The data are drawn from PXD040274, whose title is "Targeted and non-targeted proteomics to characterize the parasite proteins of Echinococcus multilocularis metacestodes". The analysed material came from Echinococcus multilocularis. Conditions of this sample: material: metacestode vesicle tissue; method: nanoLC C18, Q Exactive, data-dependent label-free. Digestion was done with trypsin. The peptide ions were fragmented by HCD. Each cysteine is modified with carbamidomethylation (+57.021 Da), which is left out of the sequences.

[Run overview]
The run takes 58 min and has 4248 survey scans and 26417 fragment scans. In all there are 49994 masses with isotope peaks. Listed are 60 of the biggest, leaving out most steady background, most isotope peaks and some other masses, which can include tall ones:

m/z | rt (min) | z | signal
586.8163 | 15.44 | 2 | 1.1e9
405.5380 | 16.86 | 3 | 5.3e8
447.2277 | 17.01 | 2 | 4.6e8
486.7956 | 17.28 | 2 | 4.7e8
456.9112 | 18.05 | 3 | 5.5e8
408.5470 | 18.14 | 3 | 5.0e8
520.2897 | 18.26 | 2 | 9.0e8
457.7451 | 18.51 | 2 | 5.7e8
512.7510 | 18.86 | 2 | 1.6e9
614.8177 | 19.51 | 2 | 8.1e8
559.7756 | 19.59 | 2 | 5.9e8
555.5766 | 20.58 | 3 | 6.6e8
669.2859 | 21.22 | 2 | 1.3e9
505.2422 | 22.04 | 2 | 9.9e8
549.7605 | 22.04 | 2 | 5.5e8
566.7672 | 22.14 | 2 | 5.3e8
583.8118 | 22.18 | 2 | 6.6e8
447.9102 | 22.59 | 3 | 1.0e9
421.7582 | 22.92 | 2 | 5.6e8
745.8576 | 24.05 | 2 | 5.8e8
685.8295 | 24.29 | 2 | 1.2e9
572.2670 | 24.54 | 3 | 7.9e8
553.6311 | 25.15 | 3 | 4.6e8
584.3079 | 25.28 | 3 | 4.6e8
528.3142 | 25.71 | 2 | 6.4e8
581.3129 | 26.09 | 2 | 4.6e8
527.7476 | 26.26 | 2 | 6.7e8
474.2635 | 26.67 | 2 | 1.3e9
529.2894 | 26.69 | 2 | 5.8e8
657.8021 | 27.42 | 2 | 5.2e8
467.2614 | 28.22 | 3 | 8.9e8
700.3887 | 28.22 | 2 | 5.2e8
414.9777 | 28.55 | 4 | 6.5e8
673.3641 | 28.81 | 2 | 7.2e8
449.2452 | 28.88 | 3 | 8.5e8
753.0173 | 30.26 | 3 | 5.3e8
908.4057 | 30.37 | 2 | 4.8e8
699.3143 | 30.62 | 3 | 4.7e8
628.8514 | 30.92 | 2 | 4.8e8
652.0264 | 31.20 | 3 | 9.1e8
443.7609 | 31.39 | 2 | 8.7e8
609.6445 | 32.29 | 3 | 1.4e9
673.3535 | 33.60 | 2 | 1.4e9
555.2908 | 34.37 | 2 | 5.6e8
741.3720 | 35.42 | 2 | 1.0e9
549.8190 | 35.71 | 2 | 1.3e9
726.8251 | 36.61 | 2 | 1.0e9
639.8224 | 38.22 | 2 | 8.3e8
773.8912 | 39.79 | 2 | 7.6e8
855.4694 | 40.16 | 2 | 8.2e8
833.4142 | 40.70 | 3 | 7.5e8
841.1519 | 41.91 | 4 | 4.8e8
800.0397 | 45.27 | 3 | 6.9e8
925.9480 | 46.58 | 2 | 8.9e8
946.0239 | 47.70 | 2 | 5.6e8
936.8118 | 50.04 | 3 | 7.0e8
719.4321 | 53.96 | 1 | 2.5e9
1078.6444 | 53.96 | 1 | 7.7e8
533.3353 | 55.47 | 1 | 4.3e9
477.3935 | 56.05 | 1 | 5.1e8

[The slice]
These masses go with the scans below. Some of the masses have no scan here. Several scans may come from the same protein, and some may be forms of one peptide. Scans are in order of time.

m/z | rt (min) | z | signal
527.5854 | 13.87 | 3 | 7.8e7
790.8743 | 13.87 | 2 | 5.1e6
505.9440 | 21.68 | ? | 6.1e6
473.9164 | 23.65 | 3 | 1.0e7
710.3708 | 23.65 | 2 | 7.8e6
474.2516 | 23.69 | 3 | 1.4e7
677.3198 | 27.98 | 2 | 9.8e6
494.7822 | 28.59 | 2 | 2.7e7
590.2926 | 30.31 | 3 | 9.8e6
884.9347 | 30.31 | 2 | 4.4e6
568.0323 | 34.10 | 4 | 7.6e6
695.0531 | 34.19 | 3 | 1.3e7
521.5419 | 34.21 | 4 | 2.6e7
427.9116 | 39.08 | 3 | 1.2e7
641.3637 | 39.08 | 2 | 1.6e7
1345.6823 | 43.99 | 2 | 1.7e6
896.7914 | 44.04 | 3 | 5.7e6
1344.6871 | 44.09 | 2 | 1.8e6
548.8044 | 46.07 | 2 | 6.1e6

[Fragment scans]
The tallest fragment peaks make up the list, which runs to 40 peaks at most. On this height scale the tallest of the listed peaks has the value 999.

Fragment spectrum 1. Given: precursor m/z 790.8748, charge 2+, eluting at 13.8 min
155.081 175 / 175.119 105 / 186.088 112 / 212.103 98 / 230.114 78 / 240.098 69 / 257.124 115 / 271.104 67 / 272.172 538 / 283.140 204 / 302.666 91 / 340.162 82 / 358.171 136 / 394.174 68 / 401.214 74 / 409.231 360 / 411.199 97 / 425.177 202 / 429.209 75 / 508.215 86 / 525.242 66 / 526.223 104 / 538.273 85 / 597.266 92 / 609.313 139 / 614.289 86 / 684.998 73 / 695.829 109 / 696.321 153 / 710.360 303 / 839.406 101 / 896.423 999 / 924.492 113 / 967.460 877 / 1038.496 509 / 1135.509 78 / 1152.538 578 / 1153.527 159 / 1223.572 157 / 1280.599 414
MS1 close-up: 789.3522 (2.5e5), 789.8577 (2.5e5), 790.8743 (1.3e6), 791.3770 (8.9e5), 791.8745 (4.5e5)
Annotation:
ion	m/z
y1 +R	175.119
y2 +P	272.172
y3 +H	409.231
y4 +E	538.273
y5 +A	609.313
y6 +T	710.360
y7 +E	839.406
y8 +G	896.423
y9 +A	967.460
y10 +A	1038.496
y11 +N	1152.538
y12 +A	1223.572
y13 +G	1280.599
b4	358.171
b5 +A	429.209
b7 +NA	614.289
y11-NH3	1135.509
y14-H2O++	695.829
y14-NH3++	696.321
b2-H2O	155.081
b3-H2O	283.140
b4-H2O	340.162
b5-H2O	411.199
b6-H2O	525.242
b6-NH3	526.223
b7-NH3	597.266
a5	401.214
int(QG)	186.088
int(TQ-H2O)	212.103
int(TQ)	230.114
int(QGA)	257.124
Top candidate: ATQGANAAGETAEHPR, 0.99
Protein: GMP synthase (glutamine-hydrolyzing) (EmuJ_001198000, A0A068XUU5)

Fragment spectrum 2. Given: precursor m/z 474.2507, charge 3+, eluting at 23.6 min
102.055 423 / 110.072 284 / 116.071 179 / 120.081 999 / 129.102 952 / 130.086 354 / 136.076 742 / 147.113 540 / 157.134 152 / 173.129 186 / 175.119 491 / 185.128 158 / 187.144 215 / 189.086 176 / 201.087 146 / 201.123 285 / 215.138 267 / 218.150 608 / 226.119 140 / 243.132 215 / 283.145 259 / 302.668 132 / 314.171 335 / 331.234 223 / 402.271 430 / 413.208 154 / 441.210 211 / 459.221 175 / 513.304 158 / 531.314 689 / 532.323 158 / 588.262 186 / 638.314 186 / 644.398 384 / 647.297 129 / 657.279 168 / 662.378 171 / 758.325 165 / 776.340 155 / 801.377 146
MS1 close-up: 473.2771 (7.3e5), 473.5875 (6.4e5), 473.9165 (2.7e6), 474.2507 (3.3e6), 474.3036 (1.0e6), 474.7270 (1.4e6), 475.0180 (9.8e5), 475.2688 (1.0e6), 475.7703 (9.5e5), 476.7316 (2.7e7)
Annotation:
ion	m/z
y1 +K	147.113
y2 +A	218.150
y3 +L	331.234
y4 +A	402.271
y5 +E	531.314
y6 +L	644.398
b4	459.221
b5 +E	588.262
b7 +ST	776.340
y1-H2O	129.102
y1-NH3	130.086
y2-NH3	201.123
y5-H2O	513.304
b2-NH3	226.119
b4-H2O	441.210
b6-H2O	657.279
b7-H2O	758.325
int(AL-CO)	157.134
int(AL)	185.128
int(TL-CO)	187.144
int(ST)	189.086
int(EA)	201.087
int(TL)	215.138
int(LE)	243.132
int(LEA)	314.171
imm E	102.055
Top candidate: KNESESTLEALAK with an M+1 precursor, 0.99
Protein: GMP synthase (glutamine-hydrolyzing) (EmuJ_001198000, A0A068XUU5)

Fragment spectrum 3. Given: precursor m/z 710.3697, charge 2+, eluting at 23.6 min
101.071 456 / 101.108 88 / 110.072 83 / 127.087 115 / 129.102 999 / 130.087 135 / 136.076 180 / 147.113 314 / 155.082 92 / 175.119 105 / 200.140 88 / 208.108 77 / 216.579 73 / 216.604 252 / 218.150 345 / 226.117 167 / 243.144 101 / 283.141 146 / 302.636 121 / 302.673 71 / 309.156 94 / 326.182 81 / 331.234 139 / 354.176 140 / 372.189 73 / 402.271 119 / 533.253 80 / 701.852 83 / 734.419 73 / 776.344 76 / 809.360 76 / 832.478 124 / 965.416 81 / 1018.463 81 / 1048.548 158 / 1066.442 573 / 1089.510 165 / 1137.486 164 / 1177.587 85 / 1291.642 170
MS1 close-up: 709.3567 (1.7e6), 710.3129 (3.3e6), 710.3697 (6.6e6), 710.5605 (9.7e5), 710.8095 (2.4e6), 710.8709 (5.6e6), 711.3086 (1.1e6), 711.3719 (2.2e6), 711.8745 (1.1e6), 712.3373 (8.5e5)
Annotation:
ion	m/z
y1 +K	147.113
y2 +A	218.150
y3 +L	331.234
y4 +A	402.271
y8	832.478
y10 +SE	1048.548
y11 +E	1177.587
y12 +N	1291.642
b2 +KN	243.144
b3 +E	372.189
b7	776.344
b9 +LE	1018.463
b10 +A	1089.510
y1-H2O	129.102
y1-NH3	130.087
y2-H2O	200.140
b2-NH3	226.117
b3-H2O	354.176
a1	101.108
precursor-NH3++	701.852
Top candidate: KNESESTLEALAK, 0.99
Protein: GMP synthase (glutamine-hydrolyzing) (EmuJ_001198000, A0A068XUU5)

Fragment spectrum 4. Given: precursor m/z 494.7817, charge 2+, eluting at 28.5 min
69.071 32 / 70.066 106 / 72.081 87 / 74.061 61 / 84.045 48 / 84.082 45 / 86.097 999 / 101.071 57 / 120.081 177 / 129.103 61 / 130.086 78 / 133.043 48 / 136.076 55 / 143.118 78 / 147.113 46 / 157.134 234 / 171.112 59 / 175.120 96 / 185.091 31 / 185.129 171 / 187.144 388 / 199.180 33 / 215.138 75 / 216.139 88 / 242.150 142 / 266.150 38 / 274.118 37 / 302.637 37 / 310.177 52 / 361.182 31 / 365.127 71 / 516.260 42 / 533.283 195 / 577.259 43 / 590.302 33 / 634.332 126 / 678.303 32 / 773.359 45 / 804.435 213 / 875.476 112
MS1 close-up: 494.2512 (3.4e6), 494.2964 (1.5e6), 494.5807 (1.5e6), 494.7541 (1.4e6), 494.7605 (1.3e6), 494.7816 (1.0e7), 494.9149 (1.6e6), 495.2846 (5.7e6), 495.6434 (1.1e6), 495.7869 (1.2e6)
Annotation:
ion	m/z
y1 +R	175.120
y4 +PNF	533.283
y5 +T	634.332
y7 +GL	804.435
y8 +A	875.476
b2 +IA	185.129
b3 +G	242.150
y4-NH3	516.260
a2	157.134
int(GL-CO)	143.118
int(GL)	171.112
int(LT-CO)	187.144
int(LT)	215.138
imm P	70.066
imm T	74.061
imm L/I	86.097
imm F	120.081
Top candidate: IAGLTPNFR, 0.99
Protein: GMP synthase (glutamine-hydrolyzing) (EmuJ_001198000, A0A068XUU5)

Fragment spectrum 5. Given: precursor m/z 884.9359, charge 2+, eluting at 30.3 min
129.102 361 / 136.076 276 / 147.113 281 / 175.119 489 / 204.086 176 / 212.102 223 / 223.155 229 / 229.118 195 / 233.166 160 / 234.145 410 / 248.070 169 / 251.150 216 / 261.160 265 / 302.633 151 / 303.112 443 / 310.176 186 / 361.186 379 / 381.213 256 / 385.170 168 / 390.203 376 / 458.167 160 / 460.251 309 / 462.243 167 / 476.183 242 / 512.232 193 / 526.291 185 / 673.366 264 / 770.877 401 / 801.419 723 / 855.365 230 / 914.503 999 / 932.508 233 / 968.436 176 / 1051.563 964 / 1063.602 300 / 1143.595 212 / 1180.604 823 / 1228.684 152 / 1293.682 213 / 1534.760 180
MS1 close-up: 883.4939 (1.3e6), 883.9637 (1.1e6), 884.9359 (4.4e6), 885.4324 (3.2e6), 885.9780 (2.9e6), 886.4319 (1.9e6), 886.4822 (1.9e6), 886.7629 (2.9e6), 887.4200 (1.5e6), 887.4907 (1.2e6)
Annotation:
ion	m/z
y1 +R	175.119
y3 +GE	361.186
y4 +V	460.251
y6 +NV	673.366
y7 +Q	801.419
y8 +L	914.503
y9 +H	1051.563
y9++	526.291
y10 +E	1180.604
y11 +I	1293.682
y13++ +SC	770.877
b2 +LD	229.118
b4 +SC	476.183
b7 +IEH	855.365
b8 +L	968.436
b4-H2O	458.167
int(HL-CO)	223.155
int(SC)	248.070
int(HL)	251.150
Top candidate: LDSCIEHLQNVVGER, 0.99
Protein: GMP synthase (glutamine-hydrolyzing) (EmuJ_001198000, A0A068XUU5)

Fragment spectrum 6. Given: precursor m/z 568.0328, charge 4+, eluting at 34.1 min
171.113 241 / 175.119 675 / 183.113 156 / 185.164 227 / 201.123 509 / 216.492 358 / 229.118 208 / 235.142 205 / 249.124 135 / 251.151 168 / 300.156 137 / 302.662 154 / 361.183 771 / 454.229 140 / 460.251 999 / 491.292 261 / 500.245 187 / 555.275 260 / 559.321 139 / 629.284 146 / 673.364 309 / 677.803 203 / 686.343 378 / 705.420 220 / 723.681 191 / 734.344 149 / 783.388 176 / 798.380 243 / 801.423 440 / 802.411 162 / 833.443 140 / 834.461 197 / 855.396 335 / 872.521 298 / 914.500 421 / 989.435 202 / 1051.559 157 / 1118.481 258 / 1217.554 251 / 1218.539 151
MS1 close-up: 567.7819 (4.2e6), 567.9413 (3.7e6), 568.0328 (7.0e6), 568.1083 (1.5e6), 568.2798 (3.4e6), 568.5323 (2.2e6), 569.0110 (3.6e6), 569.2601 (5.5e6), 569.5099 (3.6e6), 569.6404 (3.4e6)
Annotation:
ion	m/z
y1 +R	175.119
y3 +GE	361.183
y4 +V	460.251
y5 +V	559.321
y6 +N	673.364
y7 +Q	801.423
y8 +L	914.500
y9 +H	1051.559
y18+++	723.681
b2 +VE	229.118
b4 +DR	500.245
b10	1217.554
b11++ +H	677.803
b12++ +L	734.344
b13++ +Q	798.380
b14++ +N	855.396
a2	201.123
int(HL)	251.151
Top candidate: VEDRLDSCIEHLQNVVGER with an M+1 precursor, 0.99
Protein: GMP synthase (glutamine-hydrolyzing) (EmuJ_001198000, A0A068XUU5)

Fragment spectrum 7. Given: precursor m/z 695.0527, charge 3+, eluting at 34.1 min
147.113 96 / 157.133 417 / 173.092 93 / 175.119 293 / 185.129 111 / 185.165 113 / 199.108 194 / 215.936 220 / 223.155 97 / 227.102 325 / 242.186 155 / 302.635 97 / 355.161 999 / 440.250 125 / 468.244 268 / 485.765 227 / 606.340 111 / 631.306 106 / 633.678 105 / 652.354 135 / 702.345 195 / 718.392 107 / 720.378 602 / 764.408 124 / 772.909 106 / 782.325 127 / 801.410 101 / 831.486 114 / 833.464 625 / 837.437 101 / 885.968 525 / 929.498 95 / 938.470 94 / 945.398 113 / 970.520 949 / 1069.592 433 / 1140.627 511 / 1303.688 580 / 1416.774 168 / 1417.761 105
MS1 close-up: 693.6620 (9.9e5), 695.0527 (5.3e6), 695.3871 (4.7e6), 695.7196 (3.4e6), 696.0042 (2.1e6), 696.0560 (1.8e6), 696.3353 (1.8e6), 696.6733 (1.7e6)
Annotation:
ion	m/z
y1 +R	175.119
y5	606.340
y6 +N	720.378
y7 +I	833.464
y8 +H	970.520
y8++	485.765
y9 +V	1069.592
y10 +A	1140.627
y11 +Y	1303.688
y11++	652.354
y12 +I	1416.774
y14++ +EQ	837.437
y15++ +P	885.968
y16+++ +K	633.678
b2 +AL	185.129
y13-NH3++	764.408
a2	157.133
int(PE-CO)	199.108
int(PE)	227.102
int(LK)	242.186
int(PEQ)	355.161
int(PEQI)	468.244
int(PEQIY)	631.306
int(PEQIYA)	702.345
Top candidate: ALKPEQIYAVHINNGFLR, 0.99
Protein: GMP synthase (glutamine-hydrolyzing) (EmuJ_001198000, A0A068XUU5)

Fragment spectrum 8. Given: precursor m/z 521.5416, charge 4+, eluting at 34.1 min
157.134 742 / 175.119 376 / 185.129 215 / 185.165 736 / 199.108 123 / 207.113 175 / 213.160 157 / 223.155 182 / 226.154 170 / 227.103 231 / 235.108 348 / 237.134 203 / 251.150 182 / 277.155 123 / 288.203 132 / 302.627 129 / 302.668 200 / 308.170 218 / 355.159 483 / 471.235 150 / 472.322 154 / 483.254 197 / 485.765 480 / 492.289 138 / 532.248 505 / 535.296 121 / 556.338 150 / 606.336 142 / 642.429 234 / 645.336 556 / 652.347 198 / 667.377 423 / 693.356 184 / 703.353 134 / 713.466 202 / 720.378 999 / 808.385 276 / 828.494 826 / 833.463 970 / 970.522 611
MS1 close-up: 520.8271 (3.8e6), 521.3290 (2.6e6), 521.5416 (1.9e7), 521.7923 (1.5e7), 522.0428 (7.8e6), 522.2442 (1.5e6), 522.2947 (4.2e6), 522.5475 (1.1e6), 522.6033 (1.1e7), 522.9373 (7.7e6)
The same neutral mass as scan 7, in a different charge state and at about the same time. Shared peaks include scan 7's b2, y1, y5, y6, y7, y8, y8++ and y11++.
Annotation:
ion	m/z
y1 +R	175.119
y2 +L	288.203
y4 +GF	492.289
y5 +N	606.336
y6 +N	720.378
y7 +I	833.463
y8 +H	970.522
y8++	485.765
y9++ +V	535.296
y11++ +YA	652.347
b2 +AL	185.129
b6	667.377
y6-NH3	703.353
a2	157.134
int(PE-CO)	199.108
int(YA-CO)	207.113
int(HI-CO)	223.155
int(KP)	226.154
int(PE)	227.103
int(YA)	235.108
int(VH)	237.134
int(HI)	251.150
int(IY)	277.155
int(AVH)	308.170
int(PEQ)	355.159
int(YAVH)	471.235
int(KPEQ)	483.254
Top candidate: ALKPEQIYAVHINNGFLR, 0.99
Protein: GMP synthase (glutamine-hydrolyzing) (EmuJ_001198000, A0A068XUU5)
Likely also present: LVDAGIIALR, charge 2, m/z 520.83; its peaks: b2 213.160, y4 472.322, y6 642.429, y7 713.466, y8 828.494

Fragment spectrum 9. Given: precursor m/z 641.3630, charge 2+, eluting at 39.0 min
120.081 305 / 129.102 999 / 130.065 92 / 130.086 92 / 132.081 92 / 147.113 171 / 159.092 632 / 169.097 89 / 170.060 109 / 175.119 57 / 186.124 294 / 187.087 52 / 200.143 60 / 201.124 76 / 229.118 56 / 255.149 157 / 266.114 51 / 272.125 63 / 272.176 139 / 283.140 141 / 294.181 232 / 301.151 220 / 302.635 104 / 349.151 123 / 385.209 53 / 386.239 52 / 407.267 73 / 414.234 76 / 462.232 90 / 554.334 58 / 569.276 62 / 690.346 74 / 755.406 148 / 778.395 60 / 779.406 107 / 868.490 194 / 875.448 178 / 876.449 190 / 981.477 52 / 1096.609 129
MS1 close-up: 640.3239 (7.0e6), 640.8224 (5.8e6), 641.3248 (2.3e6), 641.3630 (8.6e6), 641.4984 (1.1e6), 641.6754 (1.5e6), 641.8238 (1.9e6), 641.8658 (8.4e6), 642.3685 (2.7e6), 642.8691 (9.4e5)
Annotation:
ion	m/z
y1 +K	147.113
y2 +F	294.181
y3 +L	407.267
y4 +F	554.334
y6 +SN	755.406
y7 +L	868.490
y9 +DI	1096.609
b2 +GK	186.124
b3 +D	301.151
b4 +I	414.234
y1-H2O	129.102
y1-NH3	130.086
b2-NH3	169.097
b3-H2O	283.140
a4	386.239
int(SNF)	349.151
int(LSNF)	462.232
imm F	120.081
Top candidate: GKDILSNFLFK, 0.99
Protein: GMP synthase (glutamine-hydrolyzing) (EmuJ_001198000, A0A068XUU5)

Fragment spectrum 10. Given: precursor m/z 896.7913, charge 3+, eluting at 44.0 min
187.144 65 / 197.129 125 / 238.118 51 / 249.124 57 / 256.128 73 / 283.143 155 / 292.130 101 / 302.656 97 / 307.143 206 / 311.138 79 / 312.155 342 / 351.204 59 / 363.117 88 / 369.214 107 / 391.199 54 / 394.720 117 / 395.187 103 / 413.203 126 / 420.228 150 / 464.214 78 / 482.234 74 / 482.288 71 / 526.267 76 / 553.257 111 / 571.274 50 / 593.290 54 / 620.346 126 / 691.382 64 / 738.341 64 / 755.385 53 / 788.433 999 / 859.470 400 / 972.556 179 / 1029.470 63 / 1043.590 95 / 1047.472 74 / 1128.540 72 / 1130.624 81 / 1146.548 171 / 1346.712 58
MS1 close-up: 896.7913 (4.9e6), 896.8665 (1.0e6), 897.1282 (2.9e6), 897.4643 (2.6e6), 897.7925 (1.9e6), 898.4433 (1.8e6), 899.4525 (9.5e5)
Annotation:
ion	m/z
y2 +CK	307.143
y3 +L	420.228
y5 +SL	620.346
y6 +A	691.382
y7 +P	788.433
y7++	394.720
y8 +A	859.470
y9 +L	972.556
y10 +A	1043.590
y11 +S	1130.624
y13 +DT	1346.712
b2 +FY	311.138
b9	1047.472
b10 +V	1146.548
b7-H2O	738.341
b9-H2O	1029.470
b10-H2O	1128.540
a2	283.143
int(VP)	197.129
int(PAS-H2O)	238.118
int(PAS)	256.128
int(YQ)	292.130
int(PVD)	312.155
int(PASL)	369.214
int(YQV)	391.199
int(PVDT)	413.203
int(PVDTSA)	571.274
Top candidate: FYSGVTTYQVPVDTSALAPASLLCK, 0.99
Protein: GMP synthase (glutamine-hydrolyzing) (EmuJ_001198000, A0A068XUU5)

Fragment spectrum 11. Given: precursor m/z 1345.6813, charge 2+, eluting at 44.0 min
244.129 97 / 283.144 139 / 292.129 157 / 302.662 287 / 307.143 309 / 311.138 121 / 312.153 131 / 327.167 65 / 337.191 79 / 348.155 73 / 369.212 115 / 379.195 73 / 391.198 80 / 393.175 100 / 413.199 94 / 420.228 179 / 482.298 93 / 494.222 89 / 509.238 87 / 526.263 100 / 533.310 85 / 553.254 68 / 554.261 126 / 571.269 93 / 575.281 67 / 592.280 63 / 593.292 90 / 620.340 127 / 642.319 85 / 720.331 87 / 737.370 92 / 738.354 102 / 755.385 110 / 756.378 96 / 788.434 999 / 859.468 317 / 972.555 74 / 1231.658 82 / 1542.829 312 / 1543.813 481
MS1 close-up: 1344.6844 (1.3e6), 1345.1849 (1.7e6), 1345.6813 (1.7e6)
Annotation:
ion	m/z
y2 +CK	307.143
y3 +L	420.228
y4 +L	533.310
y5 +S	620.340
y7 +PA	788.434
y8 +A	859.468
y9 +L	972.555
y12 +TSA	1231.658
y15 +PVD	1542.829
b2 +FY	311.138
b5 +SGV	554.261
b7-H2O	738.354
a2	283.144
a5	526.263
int(SGV)	244.129
int(YQ)	292.129
int(PVD)	312.153
int(APAS)	327.167
int(PASL)	369.212
int(YQV)	391.198
int(TYQ)	393.175
int(PVDT)	413.199
int(PASLL)	482.298
int(TTYQ)	494.222
int(PVDTSA)	571.269
Top candidate: FYSGVTTYQVPVDTSALAPASLLCK with an M+2 precursor, 0.75; alternatively FYSGVTTYQ(deam)VPVDTSALAPASLLCK with an M+1 precursor, 0.10
Protein: GMP synthase (glutamine-hydrolyzing) (EmuJ_001198000, A0A068XUU5)

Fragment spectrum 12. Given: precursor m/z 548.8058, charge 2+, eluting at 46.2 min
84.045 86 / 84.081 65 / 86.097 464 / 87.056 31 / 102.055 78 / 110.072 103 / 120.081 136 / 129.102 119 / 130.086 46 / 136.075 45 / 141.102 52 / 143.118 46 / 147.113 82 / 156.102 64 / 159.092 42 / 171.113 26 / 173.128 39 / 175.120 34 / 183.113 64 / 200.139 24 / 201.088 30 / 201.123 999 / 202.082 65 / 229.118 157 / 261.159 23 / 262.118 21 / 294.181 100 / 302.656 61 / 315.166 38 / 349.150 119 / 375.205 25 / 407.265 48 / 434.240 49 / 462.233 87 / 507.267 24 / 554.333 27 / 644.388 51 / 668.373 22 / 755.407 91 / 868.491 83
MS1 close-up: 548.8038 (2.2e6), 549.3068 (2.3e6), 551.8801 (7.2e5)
Compared with scan 9, the neutral mass is about 185.11 Da lighter. The peaks in common include that scan's y1, y2, y3, y4, y6 and y7. Shifted by that mass: scan 9's b4 to 229.118 (b2 here).
Annotation:
ion	m/z
y1 +K	147.113
y2 +F	294.181
y3 +L	407.265
y4 +F	554.333
y5 +N	668.373
y6 +S	755.407
y7 +L	868.491
b2 +DI	229.118
y1-H2O	129.102
y1-NH3	130.086
a2	201.123
int(SN)	202.082
int(FL)	261.159
int(NF)	262.118
int(LSN)	315.166
int(SNF)	349.150
int(NFL)	375.205
int(LSNF)	462.233
imm K-NH3	84.081
imm L/I	86.097
imm N	87.056
imm F	120.081
Top candidate: DILSNFLFK, 0.99
Protein: GMP synthase (glutamine-hydrolyzing) (EmuJ_001198000, A0A068XUU5)

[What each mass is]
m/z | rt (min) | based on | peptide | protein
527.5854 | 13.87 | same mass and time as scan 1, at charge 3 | ATQGANAAGETAEHPR | GMP synthase (glutamine-hydrolyzing) (A0A068XUU5)
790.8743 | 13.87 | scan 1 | ATQGANAAGETAEHPR | GMP synthase (glutamine-hydrolyzing) (A0A068XUU5)
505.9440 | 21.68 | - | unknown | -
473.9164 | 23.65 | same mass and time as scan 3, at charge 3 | KNESESTLEALAK | GMP synthase (glutamine-hydrolyzing) (A0A068XUU5)
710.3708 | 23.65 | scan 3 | KNESESTLEALAK | GMP synthase (glutamine-hydrolyzing) (A0A068XUU5)
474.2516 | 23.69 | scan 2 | KNESESTLEALAK with an M+1 precursor | GMP synthase (glutamine-hydrolyzing) (A0A068XUU5)
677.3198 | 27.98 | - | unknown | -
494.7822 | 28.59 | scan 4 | IAGLTPNFR | GMP synthase (glutamine-hydrolyzing) (A0A068XUU5)
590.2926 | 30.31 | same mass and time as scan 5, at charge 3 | LDSCIEHLQNVVGER | GMP synthase (glutamine-hydrolyzing) (A0A068XUU5)
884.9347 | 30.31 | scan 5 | LDSCIEHLQNVVGER | GMP synthase (glutamine-hydrolyzing) (A0A068XUU5)
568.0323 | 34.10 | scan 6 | VEDRLDSCIEHLQNVVGER with an M+1 precursor | GMP synthase (glutamine-hydrolyzing) (A0A068XUU5)
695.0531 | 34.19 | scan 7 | ALKPEQIYAVHINNGFLR | GMP synthase (glutamine-hydrolyzing) (A0A068XUU5)
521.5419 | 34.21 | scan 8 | ALKPEQIYAVHINNGFLR | GMP synthase (glutamine-hydrolyzing) (A0A068XUU5)
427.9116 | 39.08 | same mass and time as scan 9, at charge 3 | GKDILSNFLFK | GMP synthase (glutamine-hydrolyzing) (A0A068XUU5)
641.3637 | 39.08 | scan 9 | GKDILSNFLFK | GMP synthase (glutamine-hydrolyzing) (A0A068XUU5)
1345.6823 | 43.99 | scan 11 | FYSGVTTYQVPVDTSALAPASLLCK with an M+2 precursor (uncertain) | GMP synthase (glutamine-hydrolyzing) (A0A068XUU5)
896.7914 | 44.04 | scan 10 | FYSGVTTYQVPVDTSALAPASLLCK | GMP synthase (glutamine-hydrolyzing) (A0A068XUU5)
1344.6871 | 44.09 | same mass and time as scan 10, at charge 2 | FYSGVTTYQVPVDTSALAPASLLCK | GMP synthase (glutamine-hydrolyzing) (A0A068XUU5)
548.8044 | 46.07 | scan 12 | DILSNFLFK | GMP synthase (glutamine-hydrolyzing) (A0A068XUU5)

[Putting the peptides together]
- Scans 1, 2, 3, 4, 5, 6, 7, 8, 9, 10, 11 and 12: 9 peptides of GMP synthase (glutamine-hydrolyzing) (EmuJ_001198000, A0A068XUU5). These scans cover residues 176-214, 236-266 and 280-320 of its 725 residues.